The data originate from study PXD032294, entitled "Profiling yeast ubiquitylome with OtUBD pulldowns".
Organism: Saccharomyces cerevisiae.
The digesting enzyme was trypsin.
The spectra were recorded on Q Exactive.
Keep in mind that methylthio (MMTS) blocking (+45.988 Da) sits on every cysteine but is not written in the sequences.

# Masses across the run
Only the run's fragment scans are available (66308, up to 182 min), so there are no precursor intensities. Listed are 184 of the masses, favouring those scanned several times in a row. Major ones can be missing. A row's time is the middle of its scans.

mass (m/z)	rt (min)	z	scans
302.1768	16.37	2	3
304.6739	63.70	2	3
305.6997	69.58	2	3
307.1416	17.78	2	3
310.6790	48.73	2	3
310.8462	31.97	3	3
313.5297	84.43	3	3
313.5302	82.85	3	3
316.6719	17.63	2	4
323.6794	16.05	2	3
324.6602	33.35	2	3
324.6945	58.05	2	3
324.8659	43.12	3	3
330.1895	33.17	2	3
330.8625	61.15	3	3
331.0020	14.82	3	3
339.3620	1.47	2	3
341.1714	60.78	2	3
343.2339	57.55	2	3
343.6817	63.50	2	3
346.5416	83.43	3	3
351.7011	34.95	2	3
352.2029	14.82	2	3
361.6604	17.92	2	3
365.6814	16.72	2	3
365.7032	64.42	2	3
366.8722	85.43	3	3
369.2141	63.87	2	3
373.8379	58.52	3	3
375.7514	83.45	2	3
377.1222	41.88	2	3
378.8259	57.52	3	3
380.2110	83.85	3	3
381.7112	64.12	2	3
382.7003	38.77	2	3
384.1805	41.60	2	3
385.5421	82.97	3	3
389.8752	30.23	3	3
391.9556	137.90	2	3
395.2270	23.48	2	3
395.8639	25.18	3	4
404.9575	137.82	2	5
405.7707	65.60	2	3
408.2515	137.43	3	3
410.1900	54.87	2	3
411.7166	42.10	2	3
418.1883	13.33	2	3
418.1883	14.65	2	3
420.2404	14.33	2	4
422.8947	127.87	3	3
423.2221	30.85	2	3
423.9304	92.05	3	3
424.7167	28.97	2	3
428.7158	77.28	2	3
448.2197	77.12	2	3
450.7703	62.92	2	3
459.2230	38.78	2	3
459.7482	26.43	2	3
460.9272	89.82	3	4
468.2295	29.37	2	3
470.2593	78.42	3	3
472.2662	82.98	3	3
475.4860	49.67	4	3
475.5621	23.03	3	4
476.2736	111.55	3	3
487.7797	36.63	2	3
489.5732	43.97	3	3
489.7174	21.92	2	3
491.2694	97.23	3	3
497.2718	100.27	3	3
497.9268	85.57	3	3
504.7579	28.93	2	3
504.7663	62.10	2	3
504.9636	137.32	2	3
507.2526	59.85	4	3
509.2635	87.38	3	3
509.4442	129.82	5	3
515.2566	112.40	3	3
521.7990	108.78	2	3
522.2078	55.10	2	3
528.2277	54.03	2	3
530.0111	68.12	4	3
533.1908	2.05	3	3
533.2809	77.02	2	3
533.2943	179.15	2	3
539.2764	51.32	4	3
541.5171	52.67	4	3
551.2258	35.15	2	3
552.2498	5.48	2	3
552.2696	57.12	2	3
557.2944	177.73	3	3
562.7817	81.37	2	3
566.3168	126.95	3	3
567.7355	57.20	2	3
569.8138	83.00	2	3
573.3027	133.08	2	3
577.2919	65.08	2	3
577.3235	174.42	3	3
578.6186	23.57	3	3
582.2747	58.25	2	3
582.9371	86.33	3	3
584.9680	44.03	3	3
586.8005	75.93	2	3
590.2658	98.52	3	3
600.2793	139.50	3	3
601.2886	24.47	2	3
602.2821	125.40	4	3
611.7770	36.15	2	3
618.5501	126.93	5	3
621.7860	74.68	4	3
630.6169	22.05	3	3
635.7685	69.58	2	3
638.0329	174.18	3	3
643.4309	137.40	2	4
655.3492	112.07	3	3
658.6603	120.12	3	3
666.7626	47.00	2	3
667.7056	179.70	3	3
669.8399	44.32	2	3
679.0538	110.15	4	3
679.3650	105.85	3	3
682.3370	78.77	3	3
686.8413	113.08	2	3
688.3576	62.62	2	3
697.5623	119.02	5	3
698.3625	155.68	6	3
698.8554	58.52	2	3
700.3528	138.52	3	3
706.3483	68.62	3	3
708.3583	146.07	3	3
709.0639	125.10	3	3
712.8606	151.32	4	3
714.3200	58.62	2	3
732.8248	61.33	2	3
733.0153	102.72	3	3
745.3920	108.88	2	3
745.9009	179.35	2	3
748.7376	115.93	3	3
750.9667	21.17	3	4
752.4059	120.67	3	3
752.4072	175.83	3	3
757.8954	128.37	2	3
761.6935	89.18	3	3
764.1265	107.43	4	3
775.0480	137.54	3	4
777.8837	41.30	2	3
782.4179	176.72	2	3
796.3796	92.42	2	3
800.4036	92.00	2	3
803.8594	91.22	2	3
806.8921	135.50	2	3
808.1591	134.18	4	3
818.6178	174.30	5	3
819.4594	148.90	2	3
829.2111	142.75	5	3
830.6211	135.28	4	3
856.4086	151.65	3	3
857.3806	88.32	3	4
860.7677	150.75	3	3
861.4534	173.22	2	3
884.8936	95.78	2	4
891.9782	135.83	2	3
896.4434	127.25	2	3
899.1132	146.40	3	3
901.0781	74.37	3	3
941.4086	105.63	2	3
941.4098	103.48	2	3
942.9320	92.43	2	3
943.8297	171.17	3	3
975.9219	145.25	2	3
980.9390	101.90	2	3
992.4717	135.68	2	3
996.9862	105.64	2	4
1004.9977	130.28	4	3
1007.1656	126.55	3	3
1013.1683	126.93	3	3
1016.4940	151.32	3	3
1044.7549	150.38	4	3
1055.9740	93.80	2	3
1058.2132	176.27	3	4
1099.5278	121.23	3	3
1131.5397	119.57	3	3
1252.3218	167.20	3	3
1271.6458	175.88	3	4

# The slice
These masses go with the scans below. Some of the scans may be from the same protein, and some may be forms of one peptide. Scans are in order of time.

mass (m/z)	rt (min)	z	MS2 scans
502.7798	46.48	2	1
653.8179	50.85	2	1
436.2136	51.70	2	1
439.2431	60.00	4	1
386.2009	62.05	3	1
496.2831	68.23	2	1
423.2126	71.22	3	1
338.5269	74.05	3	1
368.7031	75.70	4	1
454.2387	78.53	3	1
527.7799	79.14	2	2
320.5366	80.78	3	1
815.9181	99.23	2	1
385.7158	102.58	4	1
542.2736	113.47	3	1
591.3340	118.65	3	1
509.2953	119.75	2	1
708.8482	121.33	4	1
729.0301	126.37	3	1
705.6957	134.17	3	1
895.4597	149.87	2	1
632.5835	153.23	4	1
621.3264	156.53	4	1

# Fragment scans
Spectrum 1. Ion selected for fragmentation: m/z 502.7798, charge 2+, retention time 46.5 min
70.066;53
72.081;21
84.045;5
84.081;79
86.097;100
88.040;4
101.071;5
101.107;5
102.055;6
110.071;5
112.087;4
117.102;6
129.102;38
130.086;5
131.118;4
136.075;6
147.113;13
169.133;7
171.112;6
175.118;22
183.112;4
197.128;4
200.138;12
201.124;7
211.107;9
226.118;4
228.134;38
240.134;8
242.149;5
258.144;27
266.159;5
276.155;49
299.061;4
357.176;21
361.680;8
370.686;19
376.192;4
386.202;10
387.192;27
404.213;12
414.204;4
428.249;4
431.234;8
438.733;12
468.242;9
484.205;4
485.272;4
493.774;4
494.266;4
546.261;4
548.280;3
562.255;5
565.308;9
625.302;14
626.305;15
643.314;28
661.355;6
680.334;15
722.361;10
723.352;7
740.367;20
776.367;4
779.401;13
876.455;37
Top hit: KPVDNYLR
Confidence: 0.99
Protein: General negative regulator of transcription subunit 1 (CDC39, P25655)
Labelled peaks: Imm-P 70.066; Imm-V 72.081; Imm-K-NH3 84.081; Imm-L/I 86.097; Imm-D 88.040; a1 101.107; Imm-R-NH3 112.087; Imm-Y 136.075; y1 175.118; y7(2+) 438.733; precursor-H2O(2+) 493.774; precursor-NH3(2+) 494.266; y4-NH3 548.280; y4 565.308; y5 680.334; y6 779.401; y7 876.455

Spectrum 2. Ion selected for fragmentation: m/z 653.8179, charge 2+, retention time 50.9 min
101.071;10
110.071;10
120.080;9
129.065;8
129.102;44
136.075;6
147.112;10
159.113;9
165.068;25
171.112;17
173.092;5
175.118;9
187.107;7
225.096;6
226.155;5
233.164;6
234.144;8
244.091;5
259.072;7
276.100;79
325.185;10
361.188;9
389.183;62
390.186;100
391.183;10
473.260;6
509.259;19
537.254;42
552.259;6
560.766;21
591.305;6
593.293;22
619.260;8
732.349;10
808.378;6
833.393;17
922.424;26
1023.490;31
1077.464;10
Top hit: VSPTNTNPDFSK
Confidence: 0.99
Protein: E3 ubiquitin-protein ligase UBR2 (UBR2, Q07963)
Labelled peaks: Imm-F 120.080; y1-H2O 129.102; y1 147.112; a2 159.113; b2 187.107; y2 234.144; y10-NH3(2+) 552.259; y10(2+) 560.766; y5 593.293; y7 808.378; y8 922.424

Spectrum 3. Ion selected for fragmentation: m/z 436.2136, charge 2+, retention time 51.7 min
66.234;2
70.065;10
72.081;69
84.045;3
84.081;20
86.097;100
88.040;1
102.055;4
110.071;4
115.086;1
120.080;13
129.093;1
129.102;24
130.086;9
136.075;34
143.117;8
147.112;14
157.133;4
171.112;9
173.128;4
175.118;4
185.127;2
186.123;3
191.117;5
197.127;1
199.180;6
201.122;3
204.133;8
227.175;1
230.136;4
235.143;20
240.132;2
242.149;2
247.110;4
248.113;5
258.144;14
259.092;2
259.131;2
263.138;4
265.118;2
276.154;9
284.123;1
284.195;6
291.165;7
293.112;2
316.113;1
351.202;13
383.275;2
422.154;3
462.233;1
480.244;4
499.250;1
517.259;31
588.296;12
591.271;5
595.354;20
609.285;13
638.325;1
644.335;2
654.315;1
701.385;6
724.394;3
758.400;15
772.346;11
Top hit: VYEEFGK
Confidence: 0.99
Protein: General negative regulator of transcription subunit 1 (CDC39, P25655)
Labelled peaks: Imm-V 72.081; Imm-E-H2O 84.045; Imm-K-NH3 84.081; Imm-E 102.055; Imm-F 120.080; y1-H2O 129.102; y1-NH3 130.086; Imm-Y 136.075; y1 147.112; y2-H2O 186.123; y2 204.133; a2 235.143; b2 263.138; y3 351.202; internal YEE 422.154; y4-H2O 462.233; y4 480.244; y5-H2O 591.271; y5 609.285; y6 772.346
Likely co-fragmented peptide: LGLAPEGSK (2+), giving b2 171.112; b3 284.195; y3 291.165; y5 517.259; y6 588.296; y8 758.400

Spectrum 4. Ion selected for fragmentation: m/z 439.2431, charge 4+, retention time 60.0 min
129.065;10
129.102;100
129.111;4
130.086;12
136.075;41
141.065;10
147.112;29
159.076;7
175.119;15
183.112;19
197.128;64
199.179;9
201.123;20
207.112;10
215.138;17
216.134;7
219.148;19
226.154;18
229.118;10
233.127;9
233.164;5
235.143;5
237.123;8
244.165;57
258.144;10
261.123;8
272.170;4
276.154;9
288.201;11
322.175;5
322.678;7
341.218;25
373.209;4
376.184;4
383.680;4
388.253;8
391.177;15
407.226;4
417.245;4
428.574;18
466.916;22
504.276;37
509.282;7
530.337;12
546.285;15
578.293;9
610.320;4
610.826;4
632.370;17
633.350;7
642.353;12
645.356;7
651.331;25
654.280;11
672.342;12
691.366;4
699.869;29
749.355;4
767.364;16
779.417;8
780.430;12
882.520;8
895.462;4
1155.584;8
Top hit: ELIDGSKEHLKPYPK
Confidence: 0.99
Protein: Protein HOL1 (HOL1, P53389)
Labelled peaks: y1-H2O 129.102; y1-NH3 130.086; Imm-Y 136.075; y1 147.112; a2 215.138; y2-H2O 226.154; y2 244.165; y3 407.226; y11(3+) 428.574; y12(3+) 466.916; y4 504.276; y5 632.370; y11-H2O(2+) 633.350; y11(2+) 642.353; y12-NH3(2+) 691.366; y12(2+) 699.869; y7 882.520

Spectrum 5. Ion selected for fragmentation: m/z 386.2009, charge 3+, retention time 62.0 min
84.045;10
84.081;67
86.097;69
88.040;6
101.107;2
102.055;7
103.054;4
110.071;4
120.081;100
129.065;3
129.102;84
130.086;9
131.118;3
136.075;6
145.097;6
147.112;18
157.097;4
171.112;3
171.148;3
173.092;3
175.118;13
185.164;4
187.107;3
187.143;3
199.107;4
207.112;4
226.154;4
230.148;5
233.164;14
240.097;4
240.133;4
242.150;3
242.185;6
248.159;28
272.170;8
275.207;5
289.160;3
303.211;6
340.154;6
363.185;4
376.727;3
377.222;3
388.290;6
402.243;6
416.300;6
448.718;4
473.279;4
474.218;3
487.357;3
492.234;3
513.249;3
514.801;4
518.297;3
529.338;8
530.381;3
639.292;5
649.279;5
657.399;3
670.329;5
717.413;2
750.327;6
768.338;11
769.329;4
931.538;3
Top hit: FIKEFEDTK
Confidence: 0.99
Protein: General negative regulator of transcription subunit 1 (CDC39, P25655)
Labelled peaks: Imm-E-H2O 84.045; Imm-K-NH3 84.081; Imm-L/I 86.097; Imm-D 88.040; Imm-K 101.107; Imm-E 102.055; Imm-F 120.081; y1-H2O 129.102; y1-NH3 130.086; y1 147.112; y3-H2O(2+) 173.092; y2-H2O 230.148; a2 233.164; internal IK 242.185; y2 248.159; y3 363.185; y7(2+) 448.718; y4-H2O 474.218; y4 492.234; b4 518.297; y5 639.292; y6-H2O 750.327; y6 768.338

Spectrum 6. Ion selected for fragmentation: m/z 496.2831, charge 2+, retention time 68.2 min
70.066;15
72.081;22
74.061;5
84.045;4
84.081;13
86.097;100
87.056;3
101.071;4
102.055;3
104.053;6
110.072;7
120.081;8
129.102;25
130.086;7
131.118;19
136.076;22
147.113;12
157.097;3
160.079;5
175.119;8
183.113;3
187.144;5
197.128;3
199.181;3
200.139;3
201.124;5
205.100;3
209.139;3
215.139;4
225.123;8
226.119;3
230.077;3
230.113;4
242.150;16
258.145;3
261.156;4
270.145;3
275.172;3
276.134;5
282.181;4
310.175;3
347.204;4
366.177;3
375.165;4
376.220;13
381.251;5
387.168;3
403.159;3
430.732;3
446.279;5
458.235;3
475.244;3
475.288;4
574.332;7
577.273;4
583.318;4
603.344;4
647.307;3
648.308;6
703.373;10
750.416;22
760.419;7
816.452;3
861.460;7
Top hit: LQFQVTQK
Confidence: 0.99
Protein: RING finger protein ETP1 (ETP1, P38748)
Labelled peaks: Imm-V 72.081; Imm-T 74.061; Imm-Q-NH3 84.045; Imm-K-NH3 84.081; Imm-L/I 86.097; Imm-Q 101.071; Imm-F 120.081; y1-H2O 129.102; y1-NH3 130.086; y1 147.113; internal VT-H2O 183.113; internal VT 201.124; b2-NH3 225.123; internal TQ 230.113; b2 242.150; y2-NH3 258.145; y2 275.172; internal QF 276.134; y3 376.220; y7-H2O(2+) 430.732; y4 475.288; y5 603.344; y6 750.416

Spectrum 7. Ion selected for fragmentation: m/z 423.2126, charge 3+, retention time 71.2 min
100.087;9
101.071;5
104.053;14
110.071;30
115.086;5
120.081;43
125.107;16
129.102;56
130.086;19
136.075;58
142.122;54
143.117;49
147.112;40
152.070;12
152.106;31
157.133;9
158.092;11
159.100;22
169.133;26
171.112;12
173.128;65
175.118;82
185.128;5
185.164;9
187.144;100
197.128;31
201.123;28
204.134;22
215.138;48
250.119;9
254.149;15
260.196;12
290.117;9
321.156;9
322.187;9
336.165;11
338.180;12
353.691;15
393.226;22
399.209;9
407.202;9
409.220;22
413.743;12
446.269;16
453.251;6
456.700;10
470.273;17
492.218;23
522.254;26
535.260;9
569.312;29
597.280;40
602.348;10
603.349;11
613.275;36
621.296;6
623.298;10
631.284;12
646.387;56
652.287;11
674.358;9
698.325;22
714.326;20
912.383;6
Top hit: GIIAGCHGLSHR at M+1
Confidence: 0.99
Protein: Retrograde regulation protein 2 (RTG2, P32608)
Labelled peaks: Imm-H 110.071; a2 143.117; y1-NH3 158.092; b2 171.112; y1 175.118; internal LSH 338.180; y6(2+) 353.691; y3 399.209; y8(2+) 456.700; y9(2+) 492.218; y5 569.312; y8 912.383

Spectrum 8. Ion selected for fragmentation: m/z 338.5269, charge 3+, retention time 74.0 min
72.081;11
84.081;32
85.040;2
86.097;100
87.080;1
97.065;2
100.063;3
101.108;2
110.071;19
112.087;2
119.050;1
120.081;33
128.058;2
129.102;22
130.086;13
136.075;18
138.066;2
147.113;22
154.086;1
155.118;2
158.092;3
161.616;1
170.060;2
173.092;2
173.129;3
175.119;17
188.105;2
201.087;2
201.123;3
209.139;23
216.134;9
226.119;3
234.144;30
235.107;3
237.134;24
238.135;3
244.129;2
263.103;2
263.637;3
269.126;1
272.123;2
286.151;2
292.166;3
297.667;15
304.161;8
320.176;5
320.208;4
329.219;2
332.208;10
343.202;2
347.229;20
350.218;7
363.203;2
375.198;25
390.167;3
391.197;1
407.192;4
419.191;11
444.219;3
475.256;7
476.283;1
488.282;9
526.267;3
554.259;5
Top hit: YKDFILSK
Confidence: 0.99
Protein: Peptide-N(4)-(N-acetyl-beta-glucosaminyl)asparagine amidase (PNG1, Q02890)
Labelled peaks: Imm-K-NH3 84.081; Imm-L/I 86.097; Imm-K 101.108; Imm-F 120.081; y1-H2O 129.102; y1-NH3 130.086; Imm-Y 136.075; y1 147.113; internal LS-CO 173.129; internal LS 201.123; y2-H2O 216.134; y2 234.144; internal DF-CO 235.107; internal KD 244.129; internal DF 263.103; b2 292.166; y3-H2O 329.219; y3 347.229; b3-NH3 390.167; internal KDF 391.197; b3 407.192; a4 526.267; b4 554.259

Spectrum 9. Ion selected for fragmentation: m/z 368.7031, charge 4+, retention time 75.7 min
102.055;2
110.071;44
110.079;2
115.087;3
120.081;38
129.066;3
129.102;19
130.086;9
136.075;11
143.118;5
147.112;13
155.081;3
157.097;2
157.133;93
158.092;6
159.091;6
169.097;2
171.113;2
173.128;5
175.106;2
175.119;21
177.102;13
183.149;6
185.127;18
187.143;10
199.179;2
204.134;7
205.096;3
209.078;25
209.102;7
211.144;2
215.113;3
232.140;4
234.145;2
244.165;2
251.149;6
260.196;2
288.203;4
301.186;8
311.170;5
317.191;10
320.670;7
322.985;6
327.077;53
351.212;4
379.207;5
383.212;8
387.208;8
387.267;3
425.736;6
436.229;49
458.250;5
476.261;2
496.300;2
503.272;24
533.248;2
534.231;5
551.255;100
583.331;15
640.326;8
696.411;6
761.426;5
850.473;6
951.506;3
Top hit: AGALHATPLHWAAR
Confidence: 0.99
Protein: Palmitoyltransferase AKR1 (AKR1, P39010)
Labelled peaks: Imm-H 110.071; b2 129.066; y1-NH3 158.092; Imm-W 159.091; y1 175.119; y3 317.191; y5(2+) 320.670; internal GALH 379.207; y10(3+) 387.208; y7(2+) 425.736; y8(2+) 476.261; y4 503.272; y5 640.326; y7 850.473; y8 951.506
Likely co-fragmented peptide: GFTTISIAHR (3+), giving b2 205.096; y3 383.212; y4 496.300; y5 583.331; y6 696.411

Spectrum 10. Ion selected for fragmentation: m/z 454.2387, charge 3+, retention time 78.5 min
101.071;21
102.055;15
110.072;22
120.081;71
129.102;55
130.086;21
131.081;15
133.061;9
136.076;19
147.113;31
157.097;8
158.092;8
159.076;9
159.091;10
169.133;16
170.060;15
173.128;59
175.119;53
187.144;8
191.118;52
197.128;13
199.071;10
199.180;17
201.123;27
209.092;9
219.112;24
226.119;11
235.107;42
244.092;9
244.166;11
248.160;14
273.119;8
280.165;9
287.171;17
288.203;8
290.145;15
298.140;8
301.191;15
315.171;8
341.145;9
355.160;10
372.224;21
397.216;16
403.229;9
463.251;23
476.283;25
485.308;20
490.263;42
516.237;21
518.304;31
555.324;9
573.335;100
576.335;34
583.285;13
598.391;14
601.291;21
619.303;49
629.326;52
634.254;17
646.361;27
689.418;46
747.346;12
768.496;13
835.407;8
Top hit: SANKDIIESLDR
Confidence: 0.99
Protein: General negative regulator of transcription subunit 1 (CDC39, P25655)
Labelled peaks: Imm-E 102.055; a2 131.081; y1-NH3 158.092; b2 159.076; y1 175.119; b3 273.119; y2 290.145; y3 403.229; y4 490.263; b5 516.237; y5-H2O 601.291; y5 619.303; b6 629.326

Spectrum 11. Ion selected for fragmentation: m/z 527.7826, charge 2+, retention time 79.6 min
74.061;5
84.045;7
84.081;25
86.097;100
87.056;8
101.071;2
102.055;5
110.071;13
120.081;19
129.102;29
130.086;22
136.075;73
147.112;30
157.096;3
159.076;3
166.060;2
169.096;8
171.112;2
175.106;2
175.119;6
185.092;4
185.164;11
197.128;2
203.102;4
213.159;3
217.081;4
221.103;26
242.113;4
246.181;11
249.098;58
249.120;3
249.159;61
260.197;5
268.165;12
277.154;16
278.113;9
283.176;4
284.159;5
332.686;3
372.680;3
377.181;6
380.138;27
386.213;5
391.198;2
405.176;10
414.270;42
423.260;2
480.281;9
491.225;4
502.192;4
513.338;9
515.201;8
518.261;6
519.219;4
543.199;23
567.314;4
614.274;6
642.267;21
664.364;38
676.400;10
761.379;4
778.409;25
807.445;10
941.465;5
Top hit: LYNPSGYIK
Confidence: 0.99
Protein: ER-retained PMA1-suppressing protein 1 (EPS1, P40557)
Labelled peaks: Imm-K-NH3 84.081; Imm-L/I 86.097; Imm-N 87.056; y1-H2O 129.102; y1-NH3 130.086; Imm-Y 136.075; y1 147.112; internal PS-CO 157.096; internal PS 185.092; internal PSG 242.113; a2 249.159; y2 260.197; b2 277.154; internal YN 278.113; y5(2+) 284.159; y6(2+) 332.686; b3 391.198; internal PSGY 405.176; y3 423.260; y4 480.281; internal PSGYI 518.261; y5 567.314; y6 664.364; y7-NH3 761.379; y7 778.409; y8 941.465

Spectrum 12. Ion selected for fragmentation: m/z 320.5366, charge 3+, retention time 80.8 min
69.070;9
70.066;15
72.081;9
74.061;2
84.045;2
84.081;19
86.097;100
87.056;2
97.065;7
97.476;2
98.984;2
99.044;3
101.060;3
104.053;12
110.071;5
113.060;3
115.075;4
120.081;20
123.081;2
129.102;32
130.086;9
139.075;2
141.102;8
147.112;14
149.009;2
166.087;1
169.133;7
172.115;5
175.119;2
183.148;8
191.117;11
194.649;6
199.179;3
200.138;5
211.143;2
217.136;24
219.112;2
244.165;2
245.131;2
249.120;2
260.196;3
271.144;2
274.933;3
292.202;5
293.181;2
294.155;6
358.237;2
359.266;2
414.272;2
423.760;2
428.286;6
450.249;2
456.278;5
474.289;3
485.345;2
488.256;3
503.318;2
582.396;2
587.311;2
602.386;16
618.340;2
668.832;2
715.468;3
Top hit: IMIKDVIK
Confidence: 0.99
Protein: SED5-binding protein 3 (SFB3, P38810)
Labelled peaks: Imm-V 72.081; y1(2+) 74.061; Imm-K-NH3 84.081; Imm-L/I 86.097; Imm-M 104.053; y1-H2O 129.102; y1-NH3 130.086; y1 147.112; a2 217.136; b2 245.131; y2 260.196; y5-NH3(2+) 293.181; y6(2+) 358.237; y3 359.266; y7(2+) 423.760; y4-H2O 456.278; y4 474.289; internal MIKD 488.256; y5 602.386; y6 715.468

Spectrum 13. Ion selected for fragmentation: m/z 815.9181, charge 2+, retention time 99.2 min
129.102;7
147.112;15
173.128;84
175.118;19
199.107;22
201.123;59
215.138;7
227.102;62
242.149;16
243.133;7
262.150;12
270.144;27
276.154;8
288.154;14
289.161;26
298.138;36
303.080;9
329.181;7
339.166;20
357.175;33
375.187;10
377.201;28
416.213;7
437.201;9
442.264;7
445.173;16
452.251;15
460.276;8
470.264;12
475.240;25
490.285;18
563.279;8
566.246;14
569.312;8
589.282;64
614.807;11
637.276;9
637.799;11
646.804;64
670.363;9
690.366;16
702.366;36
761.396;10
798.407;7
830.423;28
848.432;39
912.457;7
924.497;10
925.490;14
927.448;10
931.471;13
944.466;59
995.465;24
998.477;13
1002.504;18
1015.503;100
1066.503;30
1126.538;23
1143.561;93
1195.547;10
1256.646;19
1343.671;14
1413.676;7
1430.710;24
Top hit: SISSLQANQINWNR
Confidence: 0.99
Protein: General negative regulator of transcription subunit 1 (CDC39, P25655)
Labelled peaks: a2 173.128; y1 175.118; b2 201.123; internal LQ 242.149; b3-H2O 270.144; b3 288.154; y2 289.161; internal SLQ 329.181; b4-H2O 357.175; b4 375.187; internal SSLQ 416.213; b5-H2O 470.264; y3 475.240; y4 589.282; y5 702.366; y6 830.423; y7-NH3 927.448; y7 944.466; y8-NH3 998.477; y8 1015.503; y9-NH3 1126.538; y9 1143.561; y10 1256.646; y11 1343.671; y12-NH3 1413.676; y12 1430.710

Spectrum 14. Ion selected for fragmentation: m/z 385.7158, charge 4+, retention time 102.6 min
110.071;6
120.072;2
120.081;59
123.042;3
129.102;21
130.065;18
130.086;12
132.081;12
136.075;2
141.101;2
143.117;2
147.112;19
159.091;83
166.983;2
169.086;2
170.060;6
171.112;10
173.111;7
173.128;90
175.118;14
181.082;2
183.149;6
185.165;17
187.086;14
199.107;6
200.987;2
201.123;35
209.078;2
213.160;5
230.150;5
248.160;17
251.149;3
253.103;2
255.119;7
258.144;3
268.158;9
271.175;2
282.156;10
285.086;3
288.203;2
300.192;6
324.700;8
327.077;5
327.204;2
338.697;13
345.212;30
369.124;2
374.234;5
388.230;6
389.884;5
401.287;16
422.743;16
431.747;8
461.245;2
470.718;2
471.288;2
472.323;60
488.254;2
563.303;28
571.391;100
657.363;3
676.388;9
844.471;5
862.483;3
Top hit: ATRPHLVSFWPTK
Confidence: 0.99
Protein: ER-retained PMA1-suppressing protein 1 (EPS1, P40557)
Labelled peaks: Imm-H 110.071; Imm-F 120.081; y1-H2O 129.102; y1-NH3 130.086; y1 147.112; Imm-W 159.091; y3(2+) 173.111; y2-H2O 230.150; y2 248.160; b5(2+) 282.156; y3-H2O 327.204; b6(2+) 338.697; y3 345.212; b7(2+) 388.230; b8-H2O(2+) 422.743; b8(2+) 431.747; b5 563.303; b6 676.388; b8-H2O 844.471; b8 862.483
Likely co-fragmented peptide: SLVAILR (2+), giving y1 175.118; b2 201.123; y2 288.203; b3 300.192; y3 401.287; y4 472.323; y5 571.391

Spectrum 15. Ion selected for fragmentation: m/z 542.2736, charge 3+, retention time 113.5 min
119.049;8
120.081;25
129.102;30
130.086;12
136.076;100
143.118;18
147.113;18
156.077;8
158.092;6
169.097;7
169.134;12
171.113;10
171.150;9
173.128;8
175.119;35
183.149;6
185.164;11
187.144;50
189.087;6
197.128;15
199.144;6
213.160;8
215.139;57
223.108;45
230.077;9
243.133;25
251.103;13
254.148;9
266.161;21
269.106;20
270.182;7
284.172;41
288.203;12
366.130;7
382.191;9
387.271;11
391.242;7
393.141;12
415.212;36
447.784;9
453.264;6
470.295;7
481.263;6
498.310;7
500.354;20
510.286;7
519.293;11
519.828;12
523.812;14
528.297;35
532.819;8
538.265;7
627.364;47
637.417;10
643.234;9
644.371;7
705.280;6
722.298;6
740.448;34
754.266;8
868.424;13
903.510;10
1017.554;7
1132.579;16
Top hit: IESYDNYLVIMHK
Confidence: 0.99
Protein: SED5-binding protein 3 (SFB3, P38810)
Labelled peaks: y1-H2O 129.102; y1-NH3 130.086; Imm-Y 136.076; y1 147.113; internal LV-CO 185.164; internal LV 213.160; a2 215.139; internal SY-CO 223.108; internal DN 230.077; b2 243.133; internal SY 251.103; y2-H2O 266.161; internal MH 269.106; y2 284.172; internal SYD 366.130; internal IMH 382.191; internal YDN 393.141; y3 415.212; y4-H2O 510.286; y4 528.297; y5 627.364; b6 722.298; y6 740.448; y7 903.510; y8 1017.554; y9 1132.579

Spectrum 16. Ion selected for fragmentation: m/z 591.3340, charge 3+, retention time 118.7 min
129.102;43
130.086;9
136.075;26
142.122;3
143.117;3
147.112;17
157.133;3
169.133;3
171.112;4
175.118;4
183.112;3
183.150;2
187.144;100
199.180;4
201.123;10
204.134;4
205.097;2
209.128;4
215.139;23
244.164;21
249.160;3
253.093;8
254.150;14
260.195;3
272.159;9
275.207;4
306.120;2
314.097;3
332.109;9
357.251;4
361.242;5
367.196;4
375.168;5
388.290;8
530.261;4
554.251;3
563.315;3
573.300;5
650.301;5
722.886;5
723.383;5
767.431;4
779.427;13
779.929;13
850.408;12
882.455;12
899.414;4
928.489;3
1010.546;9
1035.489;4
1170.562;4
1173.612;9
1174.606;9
Top hit: TILSAIYKDTYDIKK
Confidence: 0.99
Protein: General negative regulator of transcription subunit 1 (CDC39, P25655)
Labelled peaks: y1-H2O 129.102; y1-NH3 130.086; Imm-Y 136.075; y1 147.112; internal LS-H2O 183.112; a2 187.144; internal LS 201.123; b2 215.139; internal LSA-H2O 254.150; internal LSA 272.159; y2 275.207; y3 388.290; y12(2+) 722.886; y12(2+)+i 723.383; y6 767.431; y13(2+) 779.427; y13(2+)+i 779.929; y7 882.455; y8 1010.546; y9 1173.612; y9+i 1174.606

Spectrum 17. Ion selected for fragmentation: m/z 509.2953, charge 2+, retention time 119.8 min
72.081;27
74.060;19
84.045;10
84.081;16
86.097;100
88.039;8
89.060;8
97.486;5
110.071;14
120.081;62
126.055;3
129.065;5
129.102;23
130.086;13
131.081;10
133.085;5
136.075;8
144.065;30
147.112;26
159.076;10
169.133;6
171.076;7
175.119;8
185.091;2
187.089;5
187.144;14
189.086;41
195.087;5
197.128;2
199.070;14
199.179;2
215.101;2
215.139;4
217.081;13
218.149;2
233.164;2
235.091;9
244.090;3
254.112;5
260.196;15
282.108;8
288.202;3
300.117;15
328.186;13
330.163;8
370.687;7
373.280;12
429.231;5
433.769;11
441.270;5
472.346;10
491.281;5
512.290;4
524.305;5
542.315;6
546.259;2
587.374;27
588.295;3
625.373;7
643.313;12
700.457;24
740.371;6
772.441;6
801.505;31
Top hit: DTTLDVLLK
Confidence: 0.99
Protein: SED5-binding protein 3 (SFB3, P38810)
Labelled peaks: Imm-V 72.081; Imm-T 74.060; Imm-K-NH3 84.081; Imm-L/I 86.097; a1 88.039; y1-H2O 129.102; y1-NH3 130.086; y1 147.112; internal TL-CO 187.144; a2 189.086; internal TL-H2O 197.128; b2-H2O 199.070; internal DV 215.101; internal TL 215.139; b2 217.081; y2 260.196; b3-H2O 300.117; internal LDV 328.186; internal TLD 330.163; y3 373.280; internal TLDV 429.231; internal LDVL 441.270; y4 472.346; y5 587.374; y6 700.457; y7 801.505

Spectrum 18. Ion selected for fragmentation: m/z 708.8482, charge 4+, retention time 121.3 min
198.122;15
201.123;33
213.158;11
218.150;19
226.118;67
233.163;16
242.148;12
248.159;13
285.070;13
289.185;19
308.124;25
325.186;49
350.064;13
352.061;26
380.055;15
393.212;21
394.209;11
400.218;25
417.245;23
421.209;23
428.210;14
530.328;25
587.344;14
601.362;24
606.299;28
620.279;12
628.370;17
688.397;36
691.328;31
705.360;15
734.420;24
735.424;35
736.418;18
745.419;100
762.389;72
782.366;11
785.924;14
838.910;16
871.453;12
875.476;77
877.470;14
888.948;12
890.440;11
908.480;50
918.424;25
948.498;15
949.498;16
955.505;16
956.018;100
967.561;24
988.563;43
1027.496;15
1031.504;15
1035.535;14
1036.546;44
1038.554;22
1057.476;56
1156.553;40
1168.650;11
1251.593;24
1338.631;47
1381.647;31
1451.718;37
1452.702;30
Top hit: ISGYISTDKYSHVPQVCYGSALQAAK
Confidence: 0.99
Protein: SED5-binding protein 3 (SFB3, P38810)
Labelled peaks: b2 201.123; y2 218.150; y3 289.185; internal SGY 308.124; internal VPQ 325.186; a4 393.212; y4-NH3 400.218; y4 417.245; b4 421.209; y5 530.328; y6 601.362; y7 688.397; y13(2+) 691.328; y8 745.419; b15(2+) 838.910; y9 908.480; y10 1057.476; y11 1156.553; y13 1381.647; b13 1451.718

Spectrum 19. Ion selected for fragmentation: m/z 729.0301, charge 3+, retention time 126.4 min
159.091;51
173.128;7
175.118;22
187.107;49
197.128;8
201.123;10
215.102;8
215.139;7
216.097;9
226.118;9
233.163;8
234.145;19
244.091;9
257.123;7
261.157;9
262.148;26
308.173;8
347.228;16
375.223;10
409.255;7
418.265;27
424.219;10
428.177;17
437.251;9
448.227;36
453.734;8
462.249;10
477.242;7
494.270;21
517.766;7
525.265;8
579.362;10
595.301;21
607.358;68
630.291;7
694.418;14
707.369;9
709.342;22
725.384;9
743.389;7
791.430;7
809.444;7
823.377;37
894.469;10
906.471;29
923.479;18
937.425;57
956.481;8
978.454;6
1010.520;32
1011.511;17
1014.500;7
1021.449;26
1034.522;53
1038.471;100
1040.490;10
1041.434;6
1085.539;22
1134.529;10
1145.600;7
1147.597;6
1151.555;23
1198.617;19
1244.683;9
Top hit: VSLHGLPSDQLTNNNFWSR
Confidence: 0.99
Protein: GPI transamidase component GAA1 (GAA1, P39012)
Labelled peaks: Imm-W 159.091; internal SL-CO 173.128; y1 175.118; b2 187.107; internal LT-H2O 197.128; internal SL 201.123; internal LT 215.139; internal TN 216.097; internal DQ 244.091; y2 262.148; internal LHG 308.173; a4 409.255; internal PSDQ 428.177; b4 437.251; y3 448.227; b9(2+) 453.734; b5 494.270; b10(2+) 517.766; a6 579.362; y4 595.301; b6 607.358; y5 709.342; b8 791.430; y6 823.377; b9 906.471; y7 937.425; y8-NH3 1021.449; b10 1034.522; y8 1038.471; y9-NH3 1134.529; b11 1147.597; y9 1151.555

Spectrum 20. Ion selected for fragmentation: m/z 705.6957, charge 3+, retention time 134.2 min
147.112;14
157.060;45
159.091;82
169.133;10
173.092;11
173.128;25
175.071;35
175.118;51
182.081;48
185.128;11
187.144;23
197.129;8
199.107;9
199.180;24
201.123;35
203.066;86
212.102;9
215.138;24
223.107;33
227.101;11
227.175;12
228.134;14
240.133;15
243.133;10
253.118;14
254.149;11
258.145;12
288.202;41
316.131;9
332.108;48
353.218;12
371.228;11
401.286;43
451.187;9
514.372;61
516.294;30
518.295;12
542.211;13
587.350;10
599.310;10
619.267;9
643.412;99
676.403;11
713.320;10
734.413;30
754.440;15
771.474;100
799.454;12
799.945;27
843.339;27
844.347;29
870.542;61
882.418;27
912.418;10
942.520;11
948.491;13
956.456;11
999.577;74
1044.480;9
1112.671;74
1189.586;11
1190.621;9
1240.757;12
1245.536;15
Top hit: SDEWNDQKLEVQEIILR
Confidence: 0.99
Protein: General negative regulator of transcription subunit 1 (CDC39, P25655)
Labelled peaks: Imm-W 159.091; a2 175.071; y1 175.118; internal II-CO 199.180; b2 203.066; internal LE-CO 215.138; internal II 227.175; internal VQ 228.134; internal LE 243.133; y2 288.202; internal EW 316.131; b3 332.108; internal KLE-H2O 353.218; internal KLE 371.228; y3 401.286; y4 514.372; y5 643.412; y11-NH3(2+) 676.403; y6-NH3 754.440; y6 771.474; y13(2+) 799.454; y7 870.542; y15-NH3(2+) 948.491; y8 999.577; y9 1112.671; y10 1240.757; b10 1245.536

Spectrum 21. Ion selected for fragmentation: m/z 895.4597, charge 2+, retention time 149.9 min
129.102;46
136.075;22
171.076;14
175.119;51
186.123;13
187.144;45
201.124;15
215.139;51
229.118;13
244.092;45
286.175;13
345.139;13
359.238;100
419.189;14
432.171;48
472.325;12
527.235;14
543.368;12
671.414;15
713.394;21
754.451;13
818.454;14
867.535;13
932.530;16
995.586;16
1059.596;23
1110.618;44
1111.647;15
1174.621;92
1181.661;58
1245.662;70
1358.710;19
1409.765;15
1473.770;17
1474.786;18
Top hit: STQDLADQLM[Oxidation]QAIAIR
Confidence: 0.99
Protein: General negative regulator of transcription subunit 1 (CDC39, P25655)
Labelled peaks: b2-H2O 171.076; y1 175.119; internal DL-CO 201.124; internal DL 229.118; internal QD 244.092; internal TQD 345.139; y3 359.238; b4 432.171; y4 472.325; y6 671.414; y7-CH4SO 754.451; y7 818.454; y8-CH4SO 867.535; y9 1059.596; y10-CH4SO 1110.618; y10 1174.621; y11-CH4SO 1181.661; y11 1245.662; y13-CH4SO 1409.765; y13 1473.770; y13+i 1474.786

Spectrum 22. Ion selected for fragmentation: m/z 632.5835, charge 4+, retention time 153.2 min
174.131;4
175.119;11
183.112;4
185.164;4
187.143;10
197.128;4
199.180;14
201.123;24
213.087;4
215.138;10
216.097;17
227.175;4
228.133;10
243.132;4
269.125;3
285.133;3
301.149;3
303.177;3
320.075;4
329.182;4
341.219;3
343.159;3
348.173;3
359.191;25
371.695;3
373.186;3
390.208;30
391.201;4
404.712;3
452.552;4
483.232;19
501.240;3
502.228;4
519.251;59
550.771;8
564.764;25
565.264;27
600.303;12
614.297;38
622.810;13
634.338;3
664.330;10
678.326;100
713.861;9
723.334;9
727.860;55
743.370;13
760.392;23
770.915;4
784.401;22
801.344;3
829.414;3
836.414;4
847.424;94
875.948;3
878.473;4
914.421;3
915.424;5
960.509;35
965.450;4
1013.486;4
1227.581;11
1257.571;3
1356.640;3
Top hit: HREYHLEYVQVLISQLESQR
Confidence: 0.99
Protein: RING finger protein ETP1 (ETP1, P38748)
Labelled peaks: y1 175.119; internal IS-H2O 183.112; internal LI-CO 199.180; internal IS 201.123; internal LE-CO 215.138; internal SQ 216.097; internal LI 227.175; internal VQ 228.133; internal LE 243.132; y2 303.177; internal ISQ 329.182; internal QVL 341.219; y6-H2O(2+) 371.695; y3-NH3 373.186; y3 390.208; b10(3+) 452.552; b7(2+) 483.232; y4-H2O 501.240; y4-NH3 502.228; y4 519.251; b8(2+) 564.764; b8(2+)+i 565.264; b9(2+) 614.297; b10(2+) 678.326; b5 723.334; b11(2+) 727.860; y6-NH3 743.370; y6 760.392; b12(2+) 784.401; y7-H2O 829.414; b6 836.414; y7 847.424; b14-NH3(2+) 875.948; y8 960.509; b7 965.450; b9 1227.581

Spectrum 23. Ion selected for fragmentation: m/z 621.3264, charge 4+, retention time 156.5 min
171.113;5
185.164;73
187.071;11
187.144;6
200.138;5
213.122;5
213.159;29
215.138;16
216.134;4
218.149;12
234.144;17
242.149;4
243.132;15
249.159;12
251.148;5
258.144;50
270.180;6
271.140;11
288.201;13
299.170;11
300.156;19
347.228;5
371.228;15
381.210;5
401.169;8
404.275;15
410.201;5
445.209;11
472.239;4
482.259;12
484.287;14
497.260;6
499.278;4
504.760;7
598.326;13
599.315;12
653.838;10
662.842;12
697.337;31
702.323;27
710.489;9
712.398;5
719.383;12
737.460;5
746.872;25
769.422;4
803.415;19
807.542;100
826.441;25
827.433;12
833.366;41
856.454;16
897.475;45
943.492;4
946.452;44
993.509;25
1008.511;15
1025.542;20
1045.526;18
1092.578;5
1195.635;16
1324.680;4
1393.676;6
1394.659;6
Top hit: SKLEEDMLVIEGLQANLDHLSK
Confidence: 0.99
Protein: RING finger protein ETP1 (ETP1, P38748)
Labelled peaks: b2 216.134; y2 234.144; internal GLQ 299.170; y5(2+) 300.156; y3 347.228; internal KLE 371.228; y4 484.287; y9-NH3(2+) 504.760; y11(2+) 598.326; y5 599.315; y12-H2O(2+) 653.838; y12(2+) 662.842; b6 702.323; y6 712.398; y13(2+) 719.383; y7 826.441; b7 833.366; y8 897.475; b8 946.452; y9-NH3 1008.511; y9 1025.542; b9 1045.526; y11 1195.635; y12 1324.680

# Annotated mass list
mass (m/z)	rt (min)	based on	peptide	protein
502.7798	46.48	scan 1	KPVDNYLR	CDC39
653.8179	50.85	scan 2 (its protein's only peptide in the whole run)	VSPTNTNPDFSK	UBR2 (rests on one peptide)
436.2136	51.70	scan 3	VYEEFGK	CDC39
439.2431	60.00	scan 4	ELIDGSKEHLKPYPK	HOL1
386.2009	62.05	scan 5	FIKEFEDTK	CDC39
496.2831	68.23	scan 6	LQFQVTQK	ETP1
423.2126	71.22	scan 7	GIIAGCHGLSHR at M+1	RTG2
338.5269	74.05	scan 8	YKDFILSK	PNG1
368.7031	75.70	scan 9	AGALHATPLHWAAR	AKR1
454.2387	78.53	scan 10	SANKDIIESLDR	CDC39
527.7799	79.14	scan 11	LYNPSGYIK	EPS1
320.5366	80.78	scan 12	IMIKDVIK	SFB3
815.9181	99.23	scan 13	SISSLQANQINWNR	CDC39
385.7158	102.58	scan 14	ATRPHLVSFWPTK	EPS1
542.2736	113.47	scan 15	IESYDNYLVIMHK	SFB3
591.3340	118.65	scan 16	TILSAIYKDTYDIKK	CDC39
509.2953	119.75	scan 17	DTTLDVLLK	SFB3
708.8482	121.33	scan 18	ISGYISTDKYSHVPQVCYGSALQAAK	SFB3
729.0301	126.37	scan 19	VSLHGLPSDQLTNNNFWSR	GAA1
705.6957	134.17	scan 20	SDEWNDQKLEVQEIILR	CDC39
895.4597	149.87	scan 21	STQDLADQLM[Oxidation]QAIAIR	CDC39
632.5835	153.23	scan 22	HREYHLEYVQVLISQLESQR	ETP1
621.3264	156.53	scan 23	SKLEEDMLVIEGLQANLDHLSK	ETP1

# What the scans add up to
- Scans 1, 3, 5, 10, 13, 16, 20 and 21: 8 peptides of General negative regulator of transcription subunit 1 (CDC39, P25655). These scans cover residues 140-151, 243-256, 1209-1224, 1266-1272, 1548-1556, 1891-1898, 1907-1921 and 2012-2028 of its 2108 residues.
- Scans 6, 22 and 23: 3 peptides of RING finger protein ETP1 (ETP1, P38748). These scans cover residues 421-440, 472-479 and 490-511 of its 585 residues.
- Scans 11 and 14: 2 peptides of ER-retained PMA1-suppressing protein 1 (EPS1, P40557). These scans cover residues 113-121 and 174-186 of its 701 residues.
- Scans 12, 15, 17 and 18: 4 peptides of SED5-binding protein 3 (SFB3, P38810). These scans cover residues 396-421, 575-583, 639-646 and 887-899 of its 929 residues.